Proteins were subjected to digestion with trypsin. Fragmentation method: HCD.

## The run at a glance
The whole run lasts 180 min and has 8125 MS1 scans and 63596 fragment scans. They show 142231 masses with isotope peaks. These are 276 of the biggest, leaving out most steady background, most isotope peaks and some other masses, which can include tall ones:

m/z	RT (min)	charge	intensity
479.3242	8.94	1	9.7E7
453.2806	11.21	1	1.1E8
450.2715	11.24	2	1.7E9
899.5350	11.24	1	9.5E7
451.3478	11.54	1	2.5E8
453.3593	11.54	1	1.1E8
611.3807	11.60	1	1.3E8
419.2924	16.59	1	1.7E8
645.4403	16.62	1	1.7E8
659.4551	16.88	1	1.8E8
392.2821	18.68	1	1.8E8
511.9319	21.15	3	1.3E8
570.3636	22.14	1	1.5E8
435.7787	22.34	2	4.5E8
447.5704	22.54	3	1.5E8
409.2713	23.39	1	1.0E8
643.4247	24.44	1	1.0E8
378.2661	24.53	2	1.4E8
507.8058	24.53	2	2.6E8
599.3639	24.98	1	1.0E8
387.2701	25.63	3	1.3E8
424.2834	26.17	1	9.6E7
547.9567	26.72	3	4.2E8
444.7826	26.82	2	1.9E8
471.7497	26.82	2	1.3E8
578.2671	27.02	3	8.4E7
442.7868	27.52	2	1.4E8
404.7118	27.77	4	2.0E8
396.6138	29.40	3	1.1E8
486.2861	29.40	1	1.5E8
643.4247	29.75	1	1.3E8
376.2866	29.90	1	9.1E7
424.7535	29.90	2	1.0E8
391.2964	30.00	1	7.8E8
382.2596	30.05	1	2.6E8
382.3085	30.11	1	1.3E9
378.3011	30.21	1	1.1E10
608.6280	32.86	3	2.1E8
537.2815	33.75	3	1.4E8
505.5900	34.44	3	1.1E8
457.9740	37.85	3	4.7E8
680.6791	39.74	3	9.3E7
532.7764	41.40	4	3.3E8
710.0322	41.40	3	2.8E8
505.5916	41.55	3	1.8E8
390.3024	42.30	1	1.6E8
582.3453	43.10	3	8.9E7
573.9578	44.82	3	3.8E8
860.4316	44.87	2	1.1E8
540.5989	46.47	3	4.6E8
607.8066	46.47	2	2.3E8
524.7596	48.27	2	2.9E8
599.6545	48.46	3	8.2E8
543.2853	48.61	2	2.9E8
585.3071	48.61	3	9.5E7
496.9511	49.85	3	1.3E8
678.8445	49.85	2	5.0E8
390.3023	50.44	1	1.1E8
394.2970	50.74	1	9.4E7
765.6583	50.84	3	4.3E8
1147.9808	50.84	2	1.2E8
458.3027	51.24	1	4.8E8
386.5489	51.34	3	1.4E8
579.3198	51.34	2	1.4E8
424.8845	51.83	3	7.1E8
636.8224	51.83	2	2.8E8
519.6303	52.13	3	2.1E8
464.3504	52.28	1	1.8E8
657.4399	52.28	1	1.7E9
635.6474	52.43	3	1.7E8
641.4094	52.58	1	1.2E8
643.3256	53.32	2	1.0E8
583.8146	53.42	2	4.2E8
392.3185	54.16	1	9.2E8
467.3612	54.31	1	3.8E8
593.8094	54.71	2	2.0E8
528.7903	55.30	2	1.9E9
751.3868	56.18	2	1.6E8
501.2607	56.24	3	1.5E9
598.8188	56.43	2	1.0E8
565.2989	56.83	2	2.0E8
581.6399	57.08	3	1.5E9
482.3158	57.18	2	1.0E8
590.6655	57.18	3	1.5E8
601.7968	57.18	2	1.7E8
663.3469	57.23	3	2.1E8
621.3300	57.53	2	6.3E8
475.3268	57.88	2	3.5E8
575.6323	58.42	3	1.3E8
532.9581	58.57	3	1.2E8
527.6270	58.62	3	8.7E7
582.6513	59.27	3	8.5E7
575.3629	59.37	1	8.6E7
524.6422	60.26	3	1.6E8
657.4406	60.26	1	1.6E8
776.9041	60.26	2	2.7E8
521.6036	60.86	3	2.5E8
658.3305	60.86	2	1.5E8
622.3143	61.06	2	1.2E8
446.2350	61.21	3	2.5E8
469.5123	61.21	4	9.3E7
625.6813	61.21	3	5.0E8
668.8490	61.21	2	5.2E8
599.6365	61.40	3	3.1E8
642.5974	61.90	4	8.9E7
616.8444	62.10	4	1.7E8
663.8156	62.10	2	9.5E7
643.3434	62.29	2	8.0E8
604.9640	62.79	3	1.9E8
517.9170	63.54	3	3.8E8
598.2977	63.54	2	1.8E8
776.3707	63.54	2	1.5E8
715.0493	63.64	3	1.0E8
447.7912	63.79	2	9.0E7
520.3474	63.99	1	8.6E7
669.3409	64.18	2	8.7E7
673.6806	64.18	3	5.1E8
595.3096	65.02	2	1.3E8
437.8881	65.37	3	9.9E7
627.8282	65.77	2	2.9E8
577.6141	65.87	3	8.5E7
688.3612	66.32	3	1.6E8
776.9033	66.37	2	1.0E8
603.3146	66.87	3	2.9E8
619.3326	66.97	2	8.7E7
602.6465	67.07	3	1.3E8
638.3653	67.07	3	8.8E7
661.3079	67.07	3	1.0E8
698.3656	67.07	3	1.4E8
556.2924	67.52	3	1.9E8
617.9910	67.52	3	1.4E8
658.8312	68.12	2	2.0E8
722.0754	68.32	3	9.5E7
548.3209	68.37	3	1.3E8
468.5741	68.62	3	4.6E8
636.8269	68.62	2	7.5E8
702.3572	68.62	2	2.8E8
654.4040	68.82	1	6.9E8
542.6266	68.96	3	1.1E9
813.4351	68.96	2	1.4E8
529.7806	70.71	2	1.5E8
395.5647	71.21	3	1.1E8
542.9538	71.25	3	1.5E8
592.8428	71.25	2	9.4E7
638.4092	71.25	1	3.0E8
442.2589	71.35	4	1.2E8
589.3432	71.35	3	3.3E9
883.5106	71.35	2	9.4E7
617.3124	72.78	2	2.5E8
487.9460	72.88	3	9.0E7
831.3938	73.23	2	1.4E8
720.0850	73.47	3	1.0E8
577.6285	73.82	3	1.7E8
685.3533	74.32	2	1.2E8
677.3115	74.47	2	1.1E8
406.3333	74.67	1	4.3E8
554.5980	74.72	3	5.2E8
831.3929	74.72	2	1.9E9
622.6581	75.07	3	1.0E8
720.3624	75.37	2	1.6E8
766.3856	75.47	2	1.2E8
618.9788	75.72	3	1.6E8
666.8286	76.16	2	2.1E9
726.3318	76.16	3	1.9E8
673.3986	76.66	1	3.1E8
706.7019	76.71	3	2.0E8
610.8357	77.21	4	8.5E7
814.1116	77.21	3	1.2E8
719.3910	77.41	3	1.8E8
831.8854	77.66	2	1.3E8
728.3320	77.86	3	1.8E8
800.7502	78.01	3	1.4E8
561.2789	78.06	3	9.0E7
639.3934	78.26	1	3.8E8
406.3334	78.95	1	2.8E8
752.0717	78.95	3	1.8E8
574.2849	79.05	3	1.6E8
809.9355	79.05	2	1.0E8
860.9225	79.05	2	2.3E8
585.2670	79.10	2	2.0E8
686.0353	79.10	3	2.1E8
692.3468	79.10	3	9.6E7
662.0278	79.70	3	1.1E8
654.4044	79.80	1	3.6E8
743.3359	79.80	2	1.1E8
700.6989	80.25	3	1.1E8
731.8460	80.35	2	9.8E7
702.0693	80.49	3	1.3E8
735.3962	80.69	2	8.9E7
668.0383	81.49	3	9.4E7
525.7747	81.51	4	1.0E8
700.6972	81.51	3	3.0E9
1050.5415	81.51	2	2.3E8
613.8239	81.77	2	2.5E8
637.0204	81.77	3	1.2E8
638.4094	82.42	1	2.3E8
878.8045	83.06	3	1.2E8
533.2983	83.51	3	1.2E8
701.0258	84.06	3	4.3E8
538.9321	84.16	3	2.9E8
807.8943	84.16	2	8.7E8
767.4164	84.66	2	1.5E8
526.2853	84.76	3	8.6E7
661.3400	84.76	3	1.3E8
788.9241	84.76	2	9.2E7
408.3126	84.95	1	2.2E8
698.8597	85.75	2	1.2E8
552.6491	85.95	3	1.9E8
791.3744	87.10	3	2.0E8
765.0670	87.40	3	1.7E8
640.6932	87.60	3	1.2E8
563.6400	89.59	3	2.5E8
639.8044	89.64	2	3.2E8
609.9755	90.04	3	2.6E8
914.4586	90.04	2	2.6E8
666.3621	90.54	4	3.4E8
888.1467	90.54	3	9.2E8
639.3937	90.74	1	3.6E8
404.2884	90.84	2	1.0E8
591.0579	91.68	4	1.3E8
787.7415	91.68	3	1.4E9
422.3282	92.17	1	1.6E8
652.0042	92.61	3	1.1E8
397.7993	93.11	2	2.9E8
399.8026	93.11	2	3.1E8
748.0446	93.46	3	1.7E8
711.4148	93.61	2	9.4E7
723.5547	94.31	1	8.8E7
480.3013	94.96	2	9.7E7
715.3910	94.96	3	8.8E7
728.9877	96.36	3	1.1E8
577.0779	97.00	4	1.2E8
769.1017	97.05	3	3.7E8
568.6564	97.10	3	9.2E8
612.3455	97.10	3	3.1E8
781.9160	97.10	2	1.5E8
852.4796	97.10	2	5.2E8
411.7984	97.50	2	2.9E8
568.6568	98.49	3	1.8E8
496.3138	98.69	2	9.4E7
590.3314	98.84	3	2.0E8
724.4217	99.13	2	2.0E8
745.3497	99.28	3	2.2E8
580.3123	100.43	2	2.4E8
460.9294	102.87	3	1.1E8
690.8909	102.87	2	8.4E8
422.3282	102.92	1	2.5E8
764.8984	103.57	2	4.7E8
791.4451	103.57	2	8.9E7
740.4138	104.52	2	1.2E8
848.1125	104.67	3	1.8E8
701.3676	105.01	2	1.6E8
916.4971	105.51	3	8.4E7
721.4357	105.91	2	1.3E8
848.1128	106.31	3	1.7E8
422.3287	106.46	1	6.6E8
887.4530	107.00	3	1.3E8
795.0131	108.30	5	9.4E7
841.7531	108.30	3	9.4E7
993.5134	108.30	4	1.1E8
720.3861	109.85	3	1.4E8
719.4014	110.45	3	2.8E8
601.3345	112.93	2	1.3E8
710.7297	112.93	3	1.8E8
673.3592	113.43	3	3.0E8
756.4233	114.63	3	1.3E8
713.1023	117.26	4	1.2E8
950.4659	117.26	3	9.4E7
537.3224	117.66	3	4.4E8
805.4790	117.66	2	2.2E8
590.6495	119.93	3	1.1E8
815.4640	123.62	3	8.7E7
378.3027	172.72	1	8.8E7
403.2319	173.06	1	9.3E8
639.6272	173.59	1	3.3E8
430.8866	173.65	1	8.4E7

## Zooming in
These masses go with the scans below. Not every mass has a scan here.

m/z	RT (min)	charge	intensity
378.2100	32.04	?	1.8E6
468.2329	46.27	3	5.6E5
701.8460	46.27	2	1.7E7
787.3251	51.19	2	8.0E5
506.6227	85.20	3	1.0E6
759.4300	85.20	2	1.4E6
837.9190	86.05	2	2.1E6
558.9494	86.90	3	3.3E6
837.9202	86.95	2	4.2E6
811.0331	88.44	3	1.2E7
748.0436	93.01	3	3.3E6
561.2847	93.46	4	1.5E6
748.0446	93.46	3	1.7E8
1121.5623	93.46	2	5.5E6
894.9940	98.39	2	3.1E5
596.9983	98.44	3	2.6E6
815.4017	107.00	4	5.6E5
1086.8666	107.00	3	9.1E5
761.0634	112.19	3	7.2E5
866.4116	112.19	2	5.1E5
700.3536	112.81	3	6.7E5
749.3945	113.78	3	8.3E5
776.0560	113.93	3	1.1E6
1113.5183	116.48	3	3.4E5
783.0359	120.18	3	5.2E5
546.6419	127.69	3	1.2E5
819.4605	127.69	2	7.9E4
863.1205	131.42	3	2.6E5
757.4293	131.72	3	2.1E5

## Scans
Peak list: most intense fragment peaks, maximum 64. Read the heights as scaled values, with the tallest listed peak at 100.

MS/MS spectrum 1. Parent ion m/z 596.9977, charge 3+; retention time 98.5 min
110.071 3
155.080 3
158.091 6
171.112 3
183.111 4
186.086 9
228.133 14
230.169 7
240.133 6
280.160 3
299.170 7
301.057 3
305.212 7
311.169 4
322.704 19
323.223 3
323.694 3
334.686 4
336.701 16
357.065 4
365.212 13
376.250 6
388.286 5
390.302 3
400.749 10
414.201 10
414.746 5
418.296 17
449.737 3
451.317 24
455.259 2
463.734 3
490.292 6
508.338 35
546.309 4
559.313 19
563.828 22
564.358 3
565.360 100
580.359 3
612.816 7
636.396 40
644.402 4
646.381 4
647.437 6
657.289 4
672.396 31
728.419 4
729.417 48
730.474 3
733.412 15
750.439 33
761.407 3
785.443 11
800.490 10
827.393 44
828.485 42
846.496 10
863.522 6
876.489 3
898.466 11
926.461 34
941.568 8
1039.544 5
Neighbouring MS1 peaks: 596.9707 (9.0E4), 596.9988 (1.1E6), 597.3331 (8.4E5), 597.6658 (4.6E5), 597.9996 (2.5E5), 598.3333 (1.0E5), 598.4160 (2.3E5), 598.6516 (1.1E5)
Peak identities: 451.317: y1 | 508.338: y2 | 565.360: y3 | 636.396: y4 | 750.439: y5 | 863.522: y6 | 376.250: b1 | 490.292: b2 | 657.289: b3 | 827.393: b5 | 926.461: b6 | 1039.544: b7 | 733.412: y5-NH3 | 846.496: y6-NH3 | 559.313: b3-H3PO4 | 672.396: b4-H3PO4 | 729.417: b5-H3PO4 | 828.485: b6-H3PO4 | 941.568: b7-H3PO4 | 898.466: a6 | 158.091: internal-NA-CO | 171.112: internal-LG | 186.086: internal-NA | 228.133: internal-LN | 299.170: internal-LNA | 305.212: whole tag
Best hit: [+304.2071]-ANS[+79.9663]LGVLNAGGK[+304.2071]
Reliability: 0.99
Close rivals: -

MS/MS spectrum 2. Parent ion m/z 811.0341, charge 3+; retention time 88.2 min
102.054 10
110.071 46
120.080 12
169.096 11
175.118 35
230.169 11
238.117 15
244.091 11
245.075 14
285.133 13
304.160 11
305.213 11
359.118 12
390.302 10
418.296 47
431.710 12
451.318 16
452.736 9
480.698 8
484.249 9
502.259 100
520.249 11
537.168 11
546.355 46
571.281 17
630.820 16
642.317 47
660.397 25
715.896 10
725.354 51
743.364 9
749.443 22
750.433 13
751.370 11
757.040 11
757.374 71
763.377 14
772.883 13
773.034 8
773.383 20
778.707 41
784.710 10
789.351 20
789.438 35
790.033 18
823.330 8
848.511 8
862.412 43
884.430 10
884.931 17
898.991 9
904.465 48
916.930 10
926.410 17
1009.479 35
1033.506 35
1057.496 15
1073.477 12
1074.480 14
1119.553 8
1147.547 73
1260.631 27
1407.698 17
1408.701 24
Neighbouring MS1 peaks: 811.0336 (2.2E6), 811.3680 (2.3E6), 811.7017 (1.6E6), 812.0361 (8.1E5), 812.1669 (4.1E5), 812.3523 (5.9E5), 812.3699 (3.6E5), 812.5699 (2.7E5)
Peak identities: 175.118: y1 | 304.160: y2 | 502.259: y4 | 418.296: b1 | 546.355: b2 | 660.397: b3 | 789.438: b4 | 904.465: b5 | 1033.506: b6 | 1147.547: b7 | 1260.631: b8 | 1407.698: b9 | 772.883: b10^2+ | 484.249: y4-H2O | 571.281: y5-H3PO4 | 642.317: y6-H3PO4 | 789.351: y7-H3PO4 | 823.330: y7-CH4SO | 926.410: y8-H3PO4 | 1073.477: y9-H3PO4 | 390.302: a1 | 1119.553: a7 | 244.091: internal-NE | 245.075: internal-ED | 285.133: internal-FH | 359.118: internal-NED | 102.054: immonium E | 110.071: immonium H | 120.080: immonium F | 305.213: whole tag | 773.383: b10^2+ isotope | 1074.480: y9-H3PO4 isotope | 1408.701: b9 isotope
Best hit: [+304.2071]-LQNEDENIFHM[+15.9949]AS[+79.9663]PTER
Reliability: 0.98
Close rivals: -

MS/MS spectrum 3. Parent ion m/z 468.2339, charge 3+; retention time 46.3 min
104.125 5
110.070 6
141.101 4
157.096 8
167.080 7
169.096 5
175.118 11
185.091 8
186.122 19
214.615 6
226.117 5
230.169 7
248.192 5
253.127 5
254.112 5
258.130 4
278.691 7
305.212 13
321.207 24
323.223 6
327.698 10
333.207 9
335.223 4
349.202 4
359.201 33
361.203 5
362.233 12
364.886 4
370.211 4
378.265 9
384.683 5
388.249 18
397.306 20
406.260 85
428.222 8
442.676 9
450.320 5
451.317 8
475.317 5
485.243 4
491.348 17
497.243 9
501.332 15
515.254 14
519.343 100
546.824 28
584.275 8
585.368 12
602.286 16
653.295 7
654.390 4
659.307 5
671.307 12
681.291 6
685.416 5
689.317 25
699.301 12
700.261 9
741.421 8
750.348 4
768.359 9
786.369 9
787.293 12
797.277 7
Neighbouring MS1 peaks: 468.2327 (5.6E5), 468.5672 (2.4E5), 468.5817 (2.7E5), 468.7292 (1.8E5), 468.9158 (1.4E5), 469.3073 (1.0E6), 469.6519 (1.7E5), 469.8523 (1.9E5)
Peak identities: 175.118: y1 | 359.201: y3 | 700.261: y6 | 787.293: y7 | 442.676: y8^2+ | 406.260: b1 | 519.343: b2 | 428.222: y4-H3PO4 | 214.615: y4-H3PO4^2+ | 515.254: y5-H3PO4 | 258.130: y5-H3PO4^2+ | 602.286: y6-H3PO4 | 689.317: y7-H3PO4 | 786.369: y8-H3PO4 | 501.332: b2-H2O | 685.416: b4-H2O | 378.265: a1 | 491.348: a2 | 157.096: internal-PS-CO | 167.080: internal-PS-H2O | 185.091: internal-PS | 305.212: whole tag
Best hit: [+304.2071]-TLPSSSS[+79.9663]PSR
Reliability: 0.98
Close rivals: -

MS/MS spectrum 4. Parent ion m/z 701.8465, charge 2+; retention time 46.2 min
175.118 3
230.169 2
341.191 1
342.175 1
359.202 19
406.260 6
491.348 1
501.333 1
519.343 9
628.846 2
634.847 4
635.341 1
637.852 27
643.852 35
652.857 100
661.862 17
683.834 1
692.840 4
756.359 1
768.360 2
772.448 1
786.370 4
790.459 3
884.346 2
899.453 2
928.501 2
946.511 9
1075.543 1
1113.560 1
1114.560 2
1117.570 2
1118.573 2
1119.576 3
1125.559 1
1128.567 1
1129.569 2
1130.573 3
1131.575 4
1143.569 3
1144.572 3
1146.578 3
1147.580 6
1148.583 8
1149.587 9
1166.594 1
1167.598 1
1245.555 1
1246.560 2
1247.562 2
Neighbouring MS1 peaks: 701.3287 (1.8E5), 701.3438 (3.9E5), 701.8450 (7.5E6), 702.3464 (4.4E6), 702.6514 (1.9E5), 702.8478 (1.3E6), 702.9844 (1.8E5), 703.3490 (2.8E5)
Same neutral mass as scan 3, at another charge and at about the same time. The peaks in common include scan 3's b1, b2, y1 and y3.
Peak identities: 175.118: y1 | 359.202: y3 | 884.346: y8 | 406.260: b1 | 519.343: b2 | 790.459: b5 | 341.191: y3-H2O | 342.175: y3-NH3 | 786.370: y8-H3PO4 | 899.453: y9-H3PO4 | 501.333: b2-H2O | 772.448: b5-H2O | 946.511: b7-H3PO4 | 491.348: a2 | 652.857: parent-H3PO4^2+ | 692.840: parent-H2O^2+
Best hit: [+304.2071]-TLPSSSS[+79.9663]PSR
Reliability: 0.90
Close rivals: -

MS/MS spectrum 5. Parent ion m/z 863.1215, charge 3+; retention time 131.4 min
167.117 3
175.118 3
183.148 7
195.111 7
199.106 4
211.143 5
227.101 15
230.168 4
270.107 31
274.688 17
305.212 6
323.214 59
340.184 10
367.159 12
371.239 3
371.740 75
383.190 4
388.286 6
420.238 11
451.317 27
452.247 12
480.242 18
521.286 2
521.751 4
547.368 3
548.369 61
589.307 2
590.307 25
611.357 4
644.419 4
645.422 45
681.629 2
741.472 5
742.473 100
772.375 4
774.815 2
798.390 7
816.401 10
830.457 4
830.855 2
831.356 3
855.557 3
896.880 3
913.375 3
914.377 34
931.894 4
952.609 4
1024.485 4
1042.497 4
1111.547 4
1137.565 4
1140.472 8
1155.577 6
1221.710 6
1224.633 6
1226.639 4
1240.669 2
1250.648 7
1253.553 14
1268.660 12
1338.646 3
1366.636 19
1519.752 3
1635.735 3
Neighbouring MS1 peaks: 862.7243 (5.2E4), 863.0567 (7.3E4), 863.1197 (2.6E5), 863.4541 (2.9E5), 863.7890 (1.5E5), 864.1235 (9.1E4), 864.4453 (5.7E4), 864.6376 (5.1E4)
Peak identities: 451.317: y1 | 548.369: y2 | 274.688: y2^2+ | 645.422: y3 | 323.214: y3^2+ | 742.473: y4 | 371.740: y4^2+ | 855.557: y5 | 952.609: y6 | 1221.710: y9 | 611.357: y9^2+ | 420.238: b1 | 521.286: b2 | 914.377: b5 | 1140.472: b7 | 1253.553: b8 | 1366.636: b9 | 1635.735: b12 | 590.307: b3-H3PO4 | 816.401: b5-H3PO4 | 1042.497: b7-H3PO4 | 1155.577: b8-H3PO4 | 1268.660: b9-H3PO4 | 1338.646: a9 | 830.457: parent-H3PO4^3+ | 167.117: internal-PP-CO | 183.148: internal-LP-CO | 195.111: internal-PP | 199.106: internal-PE-CO | 211.143: internal-LP | 227.101: internal-PE | 270.107: internal-PGD | 340.184: internal-PEL | 367.159: internal-PGDP | 383.190: internal-LPGD | 480.242: internal-PGDPL | 305.212: whole tag
Best hit: [+304.2071]-DTS[+79.9663]PEPELLPGDPLPPPK[+304.2071]
Reliability: 0.99
Close rivals: -

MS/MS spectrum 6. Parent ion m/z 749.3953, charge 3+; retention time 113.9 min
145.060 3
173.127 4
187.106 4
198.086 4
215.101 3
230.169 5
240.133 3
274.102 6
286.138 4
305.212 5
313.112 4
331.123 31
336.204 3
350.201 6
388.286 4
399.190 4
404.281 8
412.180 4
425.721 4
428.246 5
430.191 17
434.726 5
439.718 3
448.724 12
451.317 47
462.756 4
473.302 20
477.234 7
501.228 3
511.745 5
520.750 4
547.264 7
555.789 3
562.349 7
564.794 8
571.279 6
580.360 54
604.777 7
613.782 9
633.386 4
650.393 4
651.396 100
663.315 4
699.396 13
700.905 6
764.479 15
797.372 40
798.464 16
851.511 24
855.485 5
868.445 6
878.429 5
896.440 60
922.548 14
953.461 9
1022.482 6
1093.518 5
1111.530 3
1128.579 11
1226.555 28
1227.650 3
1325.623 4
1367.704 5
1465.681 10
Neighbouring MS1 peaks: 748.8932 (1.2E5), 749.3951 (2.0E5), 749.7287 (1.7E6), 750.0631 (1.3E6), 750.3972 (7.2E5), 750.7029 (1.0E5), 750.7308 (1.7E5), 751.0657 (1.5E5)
Peak identities: 451.317: y1 | 404.281: b1 | 571.279: b2 | 797.372: b4 | 896.440: b5 | 953.461: b6 | 1111.530: b8 | 1226.555: b9 | 1325.623: b10 | 562.349: y2-NH3 | 633.386: y3-NH3 | 473.302: b2-H3PO4 | 699.396: b4-H3PO4 | 798.464: b5-H3PO4 | 878.429: b5-H2O | 855.485: b6-H3PO4 | 1022.482: b7-H2O | 1093.518: b8-H2O | 1128.579: b9-H3PO4 | 1227.650: b10-H3PO4 | 1465.681: b12-H2O | 868.445: a5 | 145.060: internal-GS | 187.106: internal-DV-CO | 215.101: internal-DV | 274.102: internal-SAD | 286.138: internal-EVG | 331.123: internal-GSAD | 305.212: whole tag
Best hit: [+304.2071]-VS[+79.9663]PEVGSADVASIAQK[+304.2071]
Reliability: 0.90
Close rivals: -

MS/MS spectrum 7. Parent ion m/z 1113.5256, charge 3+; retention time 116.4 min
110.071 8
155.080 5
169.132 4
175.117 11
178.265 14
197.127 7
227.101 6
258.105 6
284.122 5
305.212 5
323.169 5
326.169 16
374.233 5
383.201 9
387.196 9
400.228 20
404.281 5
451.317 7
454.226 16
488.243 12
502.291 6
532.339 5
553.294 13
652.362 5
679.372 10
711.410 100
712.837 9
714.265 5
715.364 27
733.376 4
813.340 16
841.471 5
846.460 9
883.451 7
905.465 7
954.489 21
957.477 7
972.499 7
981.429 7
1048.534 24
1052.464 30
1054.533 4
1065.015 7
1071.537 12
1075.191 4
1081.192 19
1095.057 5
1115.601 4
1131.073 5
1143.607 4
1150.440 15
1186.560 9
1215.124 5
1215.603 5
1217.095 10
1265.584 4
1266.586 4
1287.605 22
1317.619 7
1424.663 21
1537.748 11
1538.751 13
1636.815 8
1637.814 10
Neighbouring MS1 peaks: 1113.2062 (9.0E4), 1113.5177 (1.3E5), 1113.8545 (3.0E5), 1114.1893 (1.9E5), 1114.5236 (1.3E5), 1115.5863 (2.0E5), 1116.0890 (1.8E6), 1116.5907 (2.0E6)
Peak identities: 175.117: y1 | 400.228: y3 | 711.410: y6 | 883.451: y8 | 1071.537: y10 | 1186.560: y11 | 1287.605: y12 | 1424.663: y13 | 712.837: y13^2+ | 1537.748: y14 | 1636.815: y15 | 1095.057: y20^2+ | 1150.440: b8 | 383.201: y3-NH3 | 1317.619: y25-H2O^2+ | 502.291: b2-H3PO4 | 813.340: b5-H3PO4 | 981.429: b7-H3PO4 | 1052.464: b8-H3PO4 | 1265.584: b22-H3PO4^2+ | 169.132: internal-PV-CO | 197.127: internal-PV | 258.105: internal-EQ | 326.169: internal-PVE | 454.226: internal-PVEQ | 553.294: internal-PVEQV | 652.362: internal-PVEQVV | 110.071: immonium H | 305.212: whole tag | 1538.751: y14 isotope | 1637.814: y15 isotope
Best hit: [+304.2071]-S[+79.9663]QSGS[+79.9663]PAAPVEQVVIHTDTSGDPTLPQR
Reliability: 0.70
Close rivals: [+304.2071]-SQS[+79.9663]GS[+79.9663]PAAPVEQVVIHTDTSGDPTLPQR (0.15); [+304.2071]-S[+79.9663]QS[+79.9663]GSPAAPVEQVVIHTDTSGDPTLPQR (0.10)

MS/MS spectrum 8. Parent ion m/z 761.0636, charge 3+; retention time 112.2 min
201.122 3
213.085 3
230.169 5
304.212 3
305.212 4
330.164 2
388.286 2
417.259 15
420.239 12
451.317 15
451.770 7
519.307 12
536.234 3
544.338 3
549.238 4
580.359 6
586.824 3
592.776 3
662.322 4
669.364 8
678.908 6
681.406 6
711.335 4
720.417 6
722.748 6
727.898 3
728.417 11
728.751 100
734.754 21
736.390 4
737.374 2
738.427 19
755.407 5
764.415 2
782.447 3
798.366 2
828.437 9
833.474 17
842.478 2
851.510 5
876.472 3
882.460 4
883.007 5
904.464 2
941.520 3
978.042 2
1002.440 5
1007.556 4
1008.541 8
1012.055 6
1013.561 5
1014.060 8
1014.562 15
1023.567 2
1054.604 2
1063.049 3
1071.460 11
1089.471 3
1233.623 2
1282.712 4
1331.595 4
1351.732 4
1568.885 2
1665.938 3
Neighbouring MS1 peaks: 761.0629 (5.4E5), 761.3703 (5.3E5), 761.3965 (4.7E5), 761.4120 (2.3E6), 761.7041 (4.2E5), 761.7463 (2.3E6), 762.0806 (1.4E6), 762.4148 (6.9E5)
Peak identities: 451.317: y1 | 580.359: y2 | 681.406: y3 | 738.427: y4 | 851.510: y5 | 1002.440: b7 | 1089.471: b8 | 1331.595: b10 | 720.417: y4-H2O | 544.338: b3-H3PO4 | 711.335: b4-H2O | 798.366: b5-H2O | 904.464: b7-H3PO4 | 1071.460: b8-H2O | 1233.623: b10-H3PO4 | 330.164: internal-ESI | 305.212: whole tag
Best hit: [+304.2071]-GS[+79.9663]ISSGESIEVLGTEK[+304.2071]
Reliability: 0.75
Close rivals: [+304.2071]-GSIS[+79.9663]SGESIEVLGTEK[+304.2071] (0.15); [+304.2071]-GSISS[+79.9663]GESIEVLGTEK[+304.2071] (0.05)

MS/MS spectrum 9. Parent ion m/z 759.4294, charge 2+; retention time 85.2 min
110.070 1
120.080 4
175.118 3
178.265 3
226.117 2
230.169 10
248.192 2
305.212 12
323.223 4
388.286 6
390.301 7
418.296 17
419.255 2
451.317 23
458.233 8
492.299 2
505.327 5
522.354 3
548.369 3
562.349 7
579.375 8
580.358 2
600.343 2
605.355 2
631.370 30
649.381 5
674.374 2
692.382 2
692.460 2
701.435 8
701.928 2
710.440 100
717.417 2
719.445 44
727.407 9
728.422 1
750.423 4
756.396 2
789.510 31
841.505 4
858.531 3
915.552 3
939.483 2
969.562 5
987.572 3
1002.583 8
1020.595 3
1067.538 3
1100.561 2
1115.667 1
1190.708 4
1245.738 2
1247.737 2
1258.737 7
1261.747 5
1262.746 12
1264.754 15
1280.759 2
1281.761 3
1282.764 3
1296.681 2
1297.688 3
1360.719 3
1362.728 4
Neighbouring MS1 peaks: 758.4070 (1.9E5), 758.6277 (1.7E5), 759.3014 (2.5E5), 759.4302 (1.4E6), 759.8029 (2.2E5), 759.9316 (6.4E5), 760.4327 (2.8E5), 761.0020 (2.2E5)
Peak identities: 451.317: y1 | 579.375: y2 | 692.460: y3 | 789.510: y4 | 1100.561: y7 | 418.296: b1 | 505.327: b2 | 562.349: b3 | 939.483: b6 | 1067.538: b7 | 858.531: y5-H3PO4 | 915.552: y6-H3PO4 | 1002.583: y7-H3PO4 | 631.370: b4-H3PO4 | 728.422: b5-H3PO4 | 841.505: b6-H3PO4 | 969.562: b7-H3PO4 | 390.301: a1 | 710.440: parent-H3PO4^2+ | 750.423: parent-H2O^2+ | 305.212: whole tag
Best hit: [+304.2071]-ISGS[+79.9663]PLQK[+304.2071]
Reliability: 0.98
Close rivals: -

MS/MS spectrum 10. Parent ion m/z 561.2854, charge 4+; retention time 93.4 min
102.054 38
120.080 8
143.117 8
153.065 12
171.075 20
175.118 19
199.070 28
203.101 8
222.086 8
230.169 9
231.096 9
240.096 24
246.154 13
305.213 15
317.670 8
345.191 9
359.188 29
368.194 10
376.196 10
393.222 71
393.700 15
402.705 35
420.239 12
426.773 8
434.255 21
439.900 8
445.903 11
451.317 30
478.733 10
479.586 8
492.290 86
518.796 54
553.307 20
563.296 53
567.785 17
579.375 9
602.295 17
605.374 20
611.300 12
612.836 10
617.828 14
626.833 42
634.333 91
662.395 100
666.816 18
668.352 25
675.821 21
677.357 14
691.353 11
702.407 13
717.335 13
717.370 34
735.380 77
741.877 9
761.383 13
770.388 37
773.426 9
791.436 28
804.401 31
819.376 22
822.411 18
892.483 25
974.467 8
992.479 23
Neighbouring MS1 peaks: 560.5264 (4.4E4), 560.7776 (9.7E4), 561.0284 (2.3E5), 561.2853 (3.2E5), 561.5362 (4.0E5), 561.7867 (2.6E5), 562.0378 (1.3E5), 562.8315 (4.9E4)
Peak identities: 175.118: y1 | 246.154: y2 | 393.222: y3 | 492.290: y4 | 605.374: y5 | 662.395: y6 | 791.436: y7 | 892.483: y8 | 420.239: b1 | 426.773: b2^2+ | 567.785: b4^2+ | 611.300: b5^2+ | 675.821: b6^2+ | 819.376: b9^2+ | 376.196: y3-NH3 | 773.426: y7-H2O | 518.796: b4-H3PO4^2+ | 602.295: b5-H2O^2+ | 626.833: b6-H3PO4^2+ | 666.816: b6-H2O^2+ | 677.357: b7-H3PO4^2+ | 717.335: b7-H2O^2+ | 741.877: b8-H3PO4^2+ | 770.388: b9-H3PO4^2+ | 203.101: internal-ET-CO | 231.096: internal-ET | 102.054: immonium E | 120.080: immonium F | 305.213: whole tag
Best hit: [+304.2071]-DK[+304.2071]S[+79.9663]DSETEGLVFAR
Reliability: 0.95
Close rivals: -

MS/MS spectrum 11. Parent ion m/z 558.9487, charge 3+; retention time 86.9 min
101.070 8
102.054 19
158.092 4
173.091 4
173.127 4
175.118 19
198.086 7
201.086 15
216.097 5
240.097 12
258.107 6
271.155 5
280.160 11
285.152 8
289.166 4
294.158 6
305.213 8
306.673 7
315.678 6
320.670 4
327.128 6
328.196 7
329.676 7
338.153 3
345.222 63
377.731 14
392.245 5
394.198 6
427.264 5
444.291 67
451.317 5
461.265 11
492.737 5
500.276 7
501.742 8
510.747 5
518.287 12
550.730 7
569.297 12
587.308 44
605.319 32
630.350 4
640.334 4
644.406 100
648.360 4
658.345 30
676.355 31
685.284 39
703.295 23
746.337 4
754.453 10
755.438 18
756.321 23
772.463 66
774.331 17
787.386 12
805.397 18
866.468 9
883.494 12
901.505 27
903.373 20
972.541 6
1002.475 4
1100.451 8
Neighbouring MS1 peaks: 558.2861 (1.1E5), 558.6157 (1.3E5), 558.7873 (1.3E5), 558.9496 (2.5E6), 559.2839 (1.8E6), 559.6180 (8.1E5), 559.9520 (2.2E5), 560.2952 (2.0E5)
Peak identities: 175.118: y1 | 345.222: y3 | 444.291: y4 | 644.406: y6 | 772.463: y7 | 901.505: y8 | 972.541: y9 | 392.245: b1 | 703.295: b4 | 774.331: b5 | 903.373: b6 | 158.092: y1-NH3 | 328.196: y3-NH3 | 427.264: y4-NH3 | 754.453: y7-H2O | 755.438: y7-NH3 | 377.731: y7-H2O^2+ | 883.494: y8-H2O | 461.265: b2-H3PO4 | 518.287: b3-H3PO4 | 605.319: b4-H3PO4 | 685.284: b4-H2O | 676.355: b5-H3PO4 | 756.321: b5-H2O | 805.397: b6-H3PO4 | 1100.451: b8-H2O | 746.337: a5 | 173.091: internal-AE-CO | 198.086: internal-QS-H2O | 201.086: internal-AE | 216.097: internal-QS | 240.097: internal-EQ-H2O | 258.107: internal-EQ | 101.070: immonium Q | 102.054: immonium E | 305.213: whole tag
Best hit: [+304.2071]-SS[+79.9663]GSAEQSLVGLR
Reliability: 0.98
Close rivals: -

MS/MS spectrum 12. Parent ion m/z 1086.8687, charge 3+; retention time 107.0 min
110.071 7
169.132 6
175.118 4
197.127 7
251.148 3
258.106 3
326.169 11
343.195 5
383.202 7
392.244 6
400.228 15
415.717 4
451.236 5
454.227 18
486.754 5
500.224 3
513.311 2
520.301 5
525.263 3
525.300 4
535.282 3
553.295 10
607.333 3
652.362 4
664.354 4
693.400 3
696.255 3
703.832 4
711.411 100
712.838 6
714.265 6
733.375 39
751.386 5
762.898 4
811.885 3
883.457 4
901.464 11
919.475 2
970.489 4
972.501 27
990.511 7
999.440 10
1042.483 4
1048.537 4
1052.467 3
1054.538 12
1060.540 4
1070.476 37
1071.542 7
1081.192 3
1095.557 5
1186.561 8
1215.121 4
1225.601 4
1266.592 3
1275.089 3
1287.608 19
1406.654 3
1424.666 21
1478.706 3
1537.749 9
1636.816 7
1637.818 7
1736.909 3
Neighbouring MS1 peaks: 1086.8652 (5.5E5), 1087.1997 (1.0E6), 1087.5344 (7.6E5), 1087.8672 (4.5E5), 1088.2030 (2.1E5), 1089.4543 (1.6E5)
Peak identities: 175.118: y1 | 400.228: y3 | 513.311: y4 | 711.411: y6 | 883.457: y8 | 970.489: y9 | 1071.542: y10 | 1186.561: y11 | 1287.608: y12 | 1424.666: y13 | 712.838: y13^2+ | 1537.749: y14 | 1636.816: y15 | 392.244: b1 | 520.301: b2 | 607.333: b3 | 664.354: b4 | 999.440: b7 | 1070.476: b8 | 1266.592: b10 | 1478.706: b26^2+ | 383.202: y3-NH3 | 693.400: y6-H2O | 1406.654: y13-H2O | 703.832: y13-H2O^2+ | 733.375: b5-H3PO4 | 901.464: b7-H3PO4 | 972.501: b8-H3PO4 | 1052.467: b8-H2O | 1225.601: b22-H3PO4^2+ | 1042.483: a8 | 1081.192: parent-NH3^3+ | 169.132: internal-PV-CO | 197.127: internal-PV | 251.148: internal-IH | 258.106: internal-EQ | 326.169: internal-PVE | 454.227: internal-PVEQ | 553.295: internal-PVEQV | 652.362: internal-PVEQVV | 110.071: immonium H | 1637.818: y15 isotope
Best hit: [+304.2071]-SQSGS[+79.9663]PAAPVEQVVIHTDTSGDPTLPQR
Reliability: 0.95
Close rivals: -

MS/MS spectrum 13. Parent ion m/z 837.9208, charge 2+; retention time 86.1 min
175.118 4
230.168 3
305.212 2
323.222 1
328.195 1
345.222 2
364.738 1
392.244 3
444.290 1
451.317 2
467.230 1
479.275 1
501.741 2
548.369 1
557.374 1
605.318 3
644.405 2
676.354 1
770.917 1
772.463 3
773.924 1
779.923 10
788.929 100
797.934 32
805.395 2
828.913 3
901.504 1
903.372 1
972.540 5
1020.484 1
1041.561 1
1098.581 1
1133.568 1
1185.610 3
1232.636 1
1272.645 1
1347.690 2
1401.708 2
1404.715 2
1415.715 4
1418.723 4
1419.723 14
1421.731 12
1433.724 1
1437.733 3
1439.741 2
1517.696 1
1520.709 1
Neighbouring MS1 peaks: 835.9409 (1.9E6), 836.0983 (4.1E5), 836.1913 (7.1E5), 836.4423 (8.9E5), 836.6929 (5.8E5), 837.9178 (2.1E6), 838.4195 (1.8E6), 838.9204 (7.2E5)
Same neutral mass as scan 11, in a different charge state. A modification may sit on another residue here, which would move the fragments between the two sites. Shared peaks include scan 11's b6, y1, y3, y4, y6, y7, y8 and y9.
Peak identities: 175.118: y1 | 345.222: y3 | 444.290: y4 | 557.374: y5 | 644.405: y6 | 772.463: y7 | 901.504: y8 | 972.540: y9 | 392.244: b1 | 479.275: b2 | 903.372: b6 | 328.195: y3-NH3 | 1041.561: y10-H3PO4 | 1098.581: y11-H3PO4 | 1185.610: y12-H3PO4 | 605.318: b4-H3PO4 | 676.354: b5-H3PO4 | 805.395: b6-H3PO4 | 1020.484: b8-H3PO4 | 1133.568: b9-H3PO4 | 1232.636: b10-H3PO4 | 788.929: parent-H3PO4^2+ | 828.913: parent-H2O^2+ | 305.212: whole tag
Best hit: [+304.2071]-SSGS[+79.9663]AEQSLVGLR
Reliability: 0.98
Close rivals: -

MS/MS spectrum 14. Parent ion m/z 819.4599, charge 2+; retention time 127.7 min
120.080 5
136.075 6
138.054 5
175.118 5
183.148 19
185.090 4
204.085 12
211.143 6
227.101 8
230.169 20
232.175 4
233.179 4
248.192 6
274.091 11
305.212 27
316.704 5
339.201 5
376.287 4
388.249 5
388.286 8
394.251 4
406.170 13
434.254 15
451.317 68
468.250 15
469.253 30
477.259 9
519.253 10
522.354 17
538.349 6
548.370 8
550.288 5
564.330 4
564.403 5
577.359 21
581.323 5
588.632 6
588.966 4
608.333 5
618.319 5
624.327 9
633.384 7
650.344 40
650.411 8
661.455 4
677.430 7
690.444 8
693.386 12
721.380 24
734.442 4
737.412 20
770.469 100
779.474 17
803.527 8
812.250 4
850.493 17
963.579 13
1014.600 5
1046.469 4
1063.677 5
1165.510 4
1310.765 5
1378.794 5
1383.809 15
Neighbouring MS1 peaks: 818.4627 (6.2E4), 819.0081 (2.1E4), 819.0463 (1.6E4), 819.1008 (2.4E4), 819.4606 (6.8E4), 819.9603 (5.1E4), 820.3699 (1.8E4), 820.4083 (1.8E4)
Peak identities: 451.317: y1 | 618.319: y2 | 477.259: b2 | 624.327: b3 | 737.412: b4 | 850.493: b5 | 963.579: b6 | 577.359: y3-H3PO4 | 690.444: y4-H3PO4 | 803.527: y5-H3PO4 | 1063.677: y7-H3PO4 | 770.469: parent-H3PO4^2+ | 120.080: immonium F | 305.212: whole tag
Best hit: [+304.2071]-GDFIIIGS[+79.9663]K[+304.2071]
Reliability: 0.95
Close rivals: -

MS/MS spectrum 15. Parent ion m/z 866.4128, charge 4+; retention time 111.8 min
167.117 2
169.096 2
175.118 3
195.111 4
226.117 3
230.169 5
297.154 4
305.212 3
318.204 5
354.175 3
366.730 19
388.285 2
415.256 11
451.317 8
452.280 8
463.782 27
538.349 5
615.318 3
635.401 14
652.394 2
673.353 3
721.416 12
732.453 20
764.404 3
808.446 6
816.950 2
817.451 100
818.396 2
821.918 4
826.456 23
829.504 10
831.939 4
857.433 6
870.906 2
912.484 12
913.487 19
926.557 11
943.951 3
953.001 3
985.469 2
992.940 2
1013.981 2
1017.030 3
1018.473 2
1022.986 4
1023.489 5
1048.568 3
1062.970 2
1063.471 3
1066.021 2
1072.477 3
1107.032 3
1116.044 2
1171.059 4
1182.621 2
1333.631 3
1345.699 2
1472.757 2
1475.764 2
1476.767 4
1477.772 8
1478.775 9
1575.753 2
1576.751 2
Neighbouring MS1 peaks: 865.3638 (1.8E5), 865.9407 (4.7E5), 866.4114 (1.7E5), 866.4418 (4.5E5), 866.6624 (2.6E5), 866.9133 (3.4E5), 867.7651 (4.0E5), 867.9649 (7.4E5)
Peak identities: 451.317: y1 | 538.349: y2 | 635.401: y3 | 318.204: y3^2+ | 732.453: y4 | 366.730: y4^2+ | 829.504: y5 | 415.256: y5^2+ | 926.557: y6 | 463.782: y6^2+ | 452.280: b1 | 1048.568: b6 | 1478.775: y12-NH3 | 1345.699: b9-H3PO4 | 673.353: b9-H3PO4^2+ | 870.906: b12-H3PO4^2+ | 992.940: b14-H3PO4^2+ | 226.117: internal-GPA | 297.154: internal-PAQ | 354.175: internal-GPAQ | 305.212: whole tag
Best hit: [+304.2071]-FPVREDLS[+79.9663]DVT[+79.9663]DEDTGPAQPPPPSK[+304.2071]
Reliability: 0.85
Close rivals: none of these (0.15)

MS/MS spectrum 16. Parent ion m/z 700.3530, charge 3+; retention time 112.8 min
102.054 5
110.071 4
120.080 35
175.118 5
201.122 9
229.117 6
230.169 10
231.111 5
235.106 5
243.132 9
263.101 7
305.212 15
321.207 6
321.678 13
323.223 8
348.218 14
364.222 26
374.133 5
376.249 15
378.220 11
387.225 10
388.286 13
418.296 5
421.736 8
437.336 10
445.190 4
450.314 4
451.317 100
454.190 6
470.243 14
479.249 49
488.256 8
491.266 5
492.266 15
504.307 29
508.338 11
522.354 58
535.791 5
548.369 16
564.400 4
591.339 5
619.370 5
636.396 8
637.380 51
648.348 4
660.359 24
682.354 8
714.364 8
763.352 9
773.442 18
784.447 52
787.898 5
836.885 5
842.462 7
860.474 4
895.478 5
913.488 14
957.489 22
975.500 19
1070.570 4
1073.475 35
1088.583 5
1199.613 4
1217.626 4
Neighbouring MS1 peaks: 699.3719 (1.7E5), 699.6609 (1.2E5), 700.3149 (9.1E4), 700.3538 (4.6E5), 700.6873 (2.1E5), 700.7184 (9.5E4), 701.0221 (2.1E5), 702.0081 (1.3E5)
Peak identities: 451.317: y1 | 522.354: y2 | 637.380: y3 | 784.447: y4 | 913.488: y5 | 376.249: b1 | 504.307: b2 | 591.339: b3 | 1073.475: b7 | 619.370: y3-H2O | 895.478: y5-H2O | 660.359: b4-H3PO4 | 773.442: b5-H3PO4 | 860.474: b6-H3PO4 | 975.500: b7-H3PO4 | 1088.583: b8-H3PO4 | 1217.626: b9-H3PO4 | 201.122: internal-LS | 229.117: internal-DL | 235.106: internal-FD-CO | 243.132: internal-LE | 263.101: internal-FD | 445.190: internal-SDLE | 102.054: immonium E | 120.080: immonium F | 305.212: whole tag
Best hit: [+304.2071]-AQSS[+79.9663]LSDLEFDAK[+304.2071]
Reliability: 0.95
Close rivals: -

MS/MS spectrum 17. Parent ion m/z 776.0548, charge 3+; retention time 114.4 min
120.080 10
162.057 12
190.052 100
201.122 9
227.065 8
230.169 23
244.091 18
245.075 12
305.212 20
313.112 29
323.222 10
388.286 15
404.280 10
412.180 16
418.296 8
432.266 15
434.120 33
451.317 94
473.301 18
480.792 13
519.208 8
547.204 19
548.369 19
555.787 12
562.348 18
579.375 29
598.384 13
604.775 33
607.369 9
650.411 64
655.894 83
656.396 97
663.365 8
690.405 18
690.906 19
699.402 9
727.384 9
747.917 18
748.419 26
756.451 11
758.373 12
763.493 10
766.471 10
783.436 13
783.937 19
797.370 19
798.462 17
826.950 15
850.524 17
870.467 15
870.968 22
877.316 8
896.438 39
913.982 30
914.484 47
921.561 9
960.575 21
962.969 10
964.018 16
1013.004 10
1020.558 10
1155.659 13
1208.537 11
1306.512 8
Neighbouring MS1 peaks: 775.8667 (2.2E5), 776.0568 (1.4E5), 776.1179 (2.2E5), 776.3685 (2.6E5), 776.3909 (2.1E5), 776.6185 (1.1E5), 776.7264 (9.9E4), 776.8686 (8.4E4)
Compared with scan 6, this peptide measures about 79.98 Da heavier. Recurring here: scan 6's b1, b4, b5 and y1. Shifted by that mass: that scan's b9 to 1306.512.
Peak identities: 451.317: y1 | 579.375: y2 | 650.411: y3 | 763.493: y4 | 850.524: y5 | 921.561: y6 | 404.280: b1 | 797.370: b4 | 896.438: b5 | 1306.512: b9 | 562.348: y2-NH3 | 473.301: b2-H3PO4 | 798.462: b5-H3PO4 | 1208.537: b9-H3PO4 | 305.212: whole tag
Best hit: [+304.2071]-VS[+79.9663]PEVGS[+79.9663]ADVASIAQK[+304.2071]
Reliability: 0.98
Close rivals: -

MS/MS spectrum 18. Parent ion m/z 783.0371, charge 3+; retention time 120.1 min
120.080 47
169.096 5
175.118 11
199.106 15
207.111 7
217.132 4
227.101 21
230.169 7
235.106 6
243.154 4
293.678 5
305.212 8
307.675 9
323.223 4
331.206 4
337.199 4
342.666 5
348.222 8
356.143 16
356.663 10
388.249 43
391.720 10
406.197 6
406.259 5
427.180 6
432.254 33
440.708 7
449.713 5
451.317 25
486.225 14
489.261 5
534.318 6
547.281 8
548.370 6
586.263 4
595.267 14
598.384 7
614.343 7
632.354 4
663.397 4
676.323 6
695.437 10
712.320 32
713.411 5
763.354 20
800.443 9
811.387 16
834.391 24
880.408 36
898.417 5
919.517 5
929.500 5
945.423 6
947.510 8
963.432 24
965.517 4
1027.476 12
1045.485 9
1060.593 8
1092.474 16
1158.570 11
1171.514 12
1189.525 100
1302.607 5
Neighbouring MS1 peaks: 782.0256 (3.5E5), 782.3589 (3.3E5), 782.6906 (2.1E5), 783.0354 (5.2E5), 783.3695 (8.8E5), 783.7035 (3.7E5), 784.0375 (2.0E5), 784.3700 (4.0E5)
Peak identities: 175.118: y1 | 331.206: y3 | 432.254: y4 | 547.281: y5 | 676.323: y6 | 763.354: y7 | 834.391: y8 | 963.432: y9 | 1092.474: y10 | 1189.525: y11 | 595.267: y11^2+ | 1302.607: y12 | 486.225: b1 | 712.320: b3 | 811.387: b4 | 898.417: b5 | 1045.485: b6 | 1158.570: b7 | 945.423: y9-H2O | 1171.514: y11-H2O | 586.263: y11-H2O^2+ | 614.343: b3-H3PO4 | 713.411: b4-H3PO4 | 800.443: b5-H3PO4 | 880.408: b5-H2O | 947.510: b6-H3PO4 | 1027.476: b6-H2O | 1060.593: b7-H3PO4 | 199.106: internal-PE-CO | 207.111: internal-SF-CO | 227.101: internal-PE | 235.106: internal-SF | 356.143: internal-PEE | 427.180: internal-PEEA | 120.080: immonium F | 305.212: whole tag
Best hit: [+304.2071]-T[+79.9663]PEVSFLPEEASEDTGVR
Reliability: 0.99
Close rivals: -

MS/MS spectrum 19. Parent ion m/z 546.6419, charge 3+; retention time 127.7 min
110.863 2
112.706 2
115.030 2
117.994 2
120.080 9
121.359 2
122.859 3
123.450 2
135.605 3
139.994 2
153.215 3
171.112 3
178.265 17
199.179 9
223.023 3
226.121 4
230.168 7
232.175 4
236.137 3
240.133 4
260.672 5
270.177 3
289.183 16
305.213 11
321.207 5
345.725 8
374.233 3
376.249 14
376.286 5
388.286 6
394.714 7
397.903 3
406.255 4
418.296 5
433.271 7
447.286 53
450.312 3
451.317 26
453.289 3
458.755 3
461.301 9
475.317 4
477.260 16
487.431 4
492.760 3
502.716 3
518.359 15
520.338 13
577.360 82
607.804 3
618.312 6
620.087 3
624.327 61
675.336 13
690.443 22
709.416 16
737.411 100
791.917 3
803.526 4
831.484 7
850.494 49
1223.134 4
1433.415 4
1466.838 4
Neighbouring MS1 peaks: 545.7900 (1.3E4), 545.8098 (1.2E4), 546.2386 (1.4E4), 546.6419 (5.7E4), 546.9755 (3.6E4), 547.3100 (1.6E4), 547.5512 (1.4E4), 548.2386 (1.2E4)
Same neutral mass as scan 14, in a different charge state and at about the same time. Shared peaks include scan 14's b2, b3, b4, b5, y1 and y2.
Peak identities: 451.317: y1 | 618.312: y2 | 675.336: y3 | 394.714: y4^2+ | 477.260: b2 | 624.327: b3 | 737.411: b4 | 850.494: b5 | 520.338: y2-H3PO4 | 260.672: y2-H3PO4^2+ | 577.360: y3-H3PO4 | 289.183: y3-H3PO4^2+ | 690.443: y4-H3PO4 | 345.725: y4-H3PO4^2+ | 803.526: y5-H3PO4 | 709.416: a4 | 171.112: internal-IG | 120.080: immonium F | 305.213: whole tag
Best hit: [+304.2071]-GDFIIIGS[+79.9663]K[+304.2071]
Reliability: 0.99
Close rivals: -

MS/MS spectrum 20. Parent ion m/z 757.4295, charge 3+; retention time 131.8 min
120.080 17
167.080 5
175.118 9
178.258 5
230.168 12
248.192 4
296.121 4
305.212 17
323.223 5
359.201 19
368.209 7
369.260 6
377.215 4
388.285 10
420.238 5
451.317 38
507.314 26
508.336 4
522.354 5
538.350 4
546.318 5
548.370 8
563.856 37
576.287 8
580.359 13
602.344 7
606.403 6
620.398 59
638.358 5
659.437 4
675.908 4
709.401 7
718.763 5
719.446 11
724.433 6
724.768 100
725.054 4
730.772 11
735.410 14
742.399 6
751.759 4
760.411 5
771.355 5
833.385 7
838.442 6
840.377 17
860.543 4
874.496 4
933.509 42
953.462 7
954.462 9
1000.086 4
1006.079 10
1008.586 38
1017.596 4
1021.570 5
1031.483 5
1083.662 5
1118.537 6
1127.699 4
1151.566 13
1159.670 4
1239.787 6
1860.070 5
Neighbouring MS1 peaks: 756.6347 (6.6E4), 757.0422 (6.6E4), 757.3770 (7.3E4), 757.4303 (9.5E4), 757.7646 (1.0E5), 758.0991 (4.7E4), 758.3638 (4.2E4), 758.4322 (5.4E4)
Peak identities: 175.118: y1 | 359.201: y3 | 833.385: y7 | 1031.483: y9 | 369.260: b1^2+ | 507.314: b3^2+ | 563.856: b4^2+ | 1239.787: b5 | 620.398: b5^2+ | 719.446: b7^2+ | 638.358: y6-H3PO4 | 735.410: y7-H3PO4 | 368.209: y7-H3PO4^2+ | 933.509: y9-H3PO4 | 1159.670: y11-H3PO4 | 724.768: parent-H3PO4^3+ | 120.080: immonium F | 305.212: whole tag
Best hit: [+304.2071]-K[+304.2071]FELLPTPPLS[+79.9663]PSR
Reliability: 0.95
Close rivals: -

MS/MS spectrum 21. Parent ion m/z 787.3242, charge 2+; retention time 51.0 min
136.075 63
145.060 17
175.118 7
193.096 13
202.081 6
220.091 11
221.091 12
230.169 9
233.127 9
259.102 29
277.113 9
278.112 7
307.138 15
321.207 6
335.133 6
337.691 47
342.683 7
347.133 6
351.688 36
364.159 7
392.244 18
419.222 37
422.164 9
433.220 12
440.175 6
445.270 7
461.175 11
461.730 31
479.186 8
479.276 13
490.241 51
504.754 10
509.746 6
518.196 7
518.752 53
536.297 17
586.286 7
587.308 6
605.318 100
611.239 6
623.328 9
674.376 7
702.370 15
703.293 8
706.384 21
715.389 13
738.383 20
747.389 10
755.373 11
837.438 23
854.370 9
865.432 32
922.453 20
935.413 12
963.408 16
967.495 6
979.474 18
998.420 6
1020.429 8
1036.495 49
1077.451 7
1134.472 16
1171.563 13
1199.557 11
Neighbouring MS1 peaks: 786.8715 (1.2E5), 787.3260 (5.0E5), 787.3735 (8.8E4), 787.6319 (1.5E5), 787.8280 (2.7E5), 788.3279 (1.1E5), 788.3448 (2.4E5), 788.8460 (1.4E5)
Peak identities: 220.091: y3 | 277.113: y4 | 440.175: y5 | 611.239: y8 | 392.244: b1 | 479.276: b2 | 536.297: b3 | 703.293: b4 | 963.408: b6 | 1020.429: b7 | 1077.451: b8 | 1134.472: b9 | 202.081: y3-H2O | 259.102: y4-H2O | 422.164: y5-H2O | 479.186: y6-H2O | 605.318: b4-H3PO4 | 702.370: b5-H3PO4 | 865.432: b6-H3PO4 | 922.453: b7-H3PO4 | 979.474: b8-H3PO4 | 1036.495: b9-H3PO4 | 1199.557: b10-H3PO4 | 935.413: a6 | 145.060: internal-SG | 193.096: internal-YG-CO | 221.091: internal-YG | 278.112: internal-YGG | 335.133: internal-YGGG | 136.075: immonium Y
Best hit: [+304.2071]-SSGS[+79.9663]PYGGGYGSGG
Reliability: 0.99
Close rivals: -

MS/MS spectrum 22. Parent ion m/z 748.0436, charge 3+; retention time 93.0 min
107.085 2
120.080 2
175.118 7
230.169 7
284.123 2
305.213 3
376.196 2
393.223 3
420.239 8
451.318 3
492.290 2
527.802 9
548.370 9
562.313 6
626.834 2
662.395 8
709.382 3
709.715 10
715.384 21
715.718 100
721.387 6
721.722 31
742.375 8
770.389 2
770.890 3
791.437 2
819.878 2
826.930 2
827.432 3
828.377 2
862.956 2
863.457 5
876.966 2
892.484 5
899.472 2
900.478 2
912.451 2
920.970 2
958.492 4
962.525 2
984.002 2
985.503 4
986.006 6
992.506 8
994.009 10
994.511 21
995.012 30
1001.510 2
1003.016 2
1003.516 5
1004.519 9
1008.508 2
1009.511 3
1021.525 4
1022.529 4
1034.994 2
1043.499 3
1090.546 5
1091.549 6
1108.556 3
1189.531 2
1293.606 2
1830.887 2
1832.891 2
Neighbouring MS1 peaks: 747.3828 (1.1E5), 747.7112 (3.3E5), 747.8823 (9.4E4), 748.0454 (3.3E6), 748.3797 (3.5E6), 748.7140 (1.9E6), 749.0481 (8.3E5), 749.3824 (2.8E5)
Same neutral mass as scan 10, in a different charge state and at about the same time. A modification may sit on another residue here, which would move the fragments between the two sites. Recurring here: that scan's b1, y1, y3, y4, y6, y7 and y8.
Peak identities: 175.118: y1 | 393.223: y3 | 492.290: y4 | 662.395: y6 | 791.437: y7 | 892.484: y8 | 1021.525: y9 | 420.239: b1 | 527.802: b4^2+ | 376.196: y3-NH3 | 1003.516: y9-H2O | 1090.546: y10-H3PO4 | 862.956: y13-H3PO4^2+ | 562.313: b5-H3PO4^2+ | 626.834: b6-H3PO4^2+ | 770.389: b9-H3PO4^2+ | 826.930: b10-H3PO4^2+ | 715.384: parent-H3PO4^3+ | 120.080: immonium F | 305.213: whole tag | 770.890: b9-H3PO4^2+ isotope | 827.432: b10-H3PO4^2+ isotope | 1022.529: y9 isotope | 1091.549: y10-H3PO4 isotope
Best hit: [+304.2071]-DK[+304.2071]SDS[+79.9663]ETEGLVFAR
Reliability: 0.95
Close rivals: [+304.2071]-DK[+304.2071]S[+79.9663]DSETEGLVFAR (0.05)

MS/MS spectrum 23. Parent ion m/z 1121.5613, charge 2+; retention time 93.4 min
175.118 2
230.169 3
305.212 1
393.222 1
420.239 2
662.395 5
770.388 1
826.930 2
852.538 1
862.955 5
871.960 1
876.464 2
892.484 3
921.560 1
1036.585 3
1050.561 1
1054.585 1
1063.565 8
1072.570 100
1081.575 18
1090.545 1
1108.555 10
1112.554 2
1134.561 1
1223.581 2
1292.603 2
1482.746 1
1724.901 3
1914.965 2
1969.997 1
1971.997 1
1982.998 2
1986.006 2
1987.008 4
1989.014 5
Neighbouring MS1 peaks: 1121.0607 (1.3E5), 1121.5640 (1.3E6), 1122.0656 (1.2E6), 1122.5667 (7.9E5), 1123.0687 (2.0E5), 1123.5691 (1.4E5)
Same neutral mass as scan 22, at another charge and at about the same time. A modification may sit on another residue here, which would move the fragments between the two sites. Shared peaks include that scan's b1, y1, y3, y6 and y8.
Peak identities: 175.118: y1 | 393.222: y3 | 662.395: y6 | 892.484: y8 | 1108.555: y10 | 1223.581: y11 | 420.239: b1 | 852.538: b2 | 1134.561: b4 | 1090.545: y10-H2O | 1292.603: y12-H3PO4 | 1724.901: y13-H3PO4 | 862.955: y13-H3PO4^2+ | 921.560: b3-H3PO4 | 1036.585: b4-H3PO4 | 1482.746: b8-H3PO4 | 770.388: b9-H3PO4^2+ | 826.930: b10-H3PO4^2+ | 876.464: b11-H3PO4^2+ | 1072.570: parent-H3PO4^2+ | 1112.554: parent-H2O^2+ | 305.212: whole tag
Best hit: [+304.2071]-DK[+304.2071]S[+79.9663]DSETEGLVFAR
Reliability: 0.99
Close rivals: -

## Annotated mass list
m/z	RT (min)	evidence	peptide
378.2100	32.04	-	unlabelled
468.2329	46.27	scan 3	[+304.2071]-TLPSSSS[+79.9663]PSR
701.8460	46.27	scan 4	[+304.2071]-TLPSSSS[+79.9663]PSR
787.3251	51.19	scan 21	[+304.2071]-SSGS[+79.9663]PYGGGYGSGG
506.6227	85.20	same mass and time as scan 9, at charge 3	[+304.2071]-ISGS[+79.9663]PLQK[+304.2071]
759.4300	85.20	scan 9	[+304.2071]-ISGS[+79.9663]PLQK[+304.2071]
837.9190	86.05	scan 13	[+304.2071]-SSGS[+79.9663]AEQSLVGLR
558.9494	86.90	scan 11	[+304.2071]-SS[+79.9663]GSAEQSLVGLR
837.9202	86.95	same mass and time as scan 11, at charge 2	[+304.2071]-SS[+79.9663]GSAEQSLVGLR
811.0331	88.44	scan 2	[+304.2071]-LQNEDENIFHM[+15.9949]AS[+79.9663]PTER
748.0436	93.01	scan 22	[+304.2071]-DK[+304.2071]SDS[+79.9663]ETEGLVFAR (site uncertain)
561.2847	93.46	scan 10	[+304.2071]-DK[+304.2071]S[+79.9663]DSETEGLVFAR
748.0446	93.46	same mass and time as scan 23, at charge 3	[+304.2071]-DK[+304.2071]S[+79.9663]DSETEGLVFAR
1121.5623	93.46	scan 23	[+304.2071]-DK[+304.2071]S[+79.9663]DSETEGLVFAR
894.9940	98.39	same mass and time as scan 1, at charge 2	[+304.2071]-ANS[+79.9663]LGVLNAGGK[+304.2071]
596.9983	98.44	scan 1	[+304.2071]-ANS[+79.9663]LGVLNAGGK[+304.2071]
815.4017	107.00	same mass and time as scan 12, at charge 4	[+304.2071]-SQSGS[+79.9663]PAAPVEQVVIHTDTSGDPTLPQR
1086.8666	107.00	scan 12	[+304.2071]-SQSGS[+79.9663]PAAPVEQVVIHTDTSGDPTLPQR
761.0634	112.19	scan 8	[+304.2071]-GS[+79.9663]ISSGESIEVLGTEK[+304.2071] (site uncertain)
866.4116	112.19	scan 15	[+304.2071]-FPVREDLS[+79.9663]DVT[+79.9663]DEDTGPAQPPPPSK[+304.2071]
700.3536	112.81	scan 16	[+304.2071]-AQSS[+79.9663]LSDLEFDAK[+304.2071]
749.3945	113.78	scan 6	[+304.2071]-VS[+79.9663]PEVGSADVASIAQK[+304.2071]
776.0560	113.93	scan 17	[+304.2071]-VS[+79.9663]PEVGS[+79.9663]ADVASIAQK[+304.2071]
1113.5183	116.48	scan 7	[+304.2071]-S[+79.9663]QSGS[+79.9663]PAAPVEQVVIHTDTSGDPTLPQR (site uncertain)
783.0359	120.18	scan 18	[+304.2071]-T[+79.9663]PEVSFLPEEASEDTGVR
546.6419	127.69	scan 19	[+304.2071]-GDFIIIGS[+79.9663]K[+304.2071]
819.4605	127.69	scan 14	[+304.2071]-GDFIIIGS[+79.9663]K[+304.2071]
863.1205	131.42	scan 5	[+304.2071]-DTS[+79.9663]PEPELLPGDPLPPPK[+304.2071]
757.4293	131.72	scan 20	[+304.2071]-K[+304.2071]FELLPTPPLS[+79.9663]PSR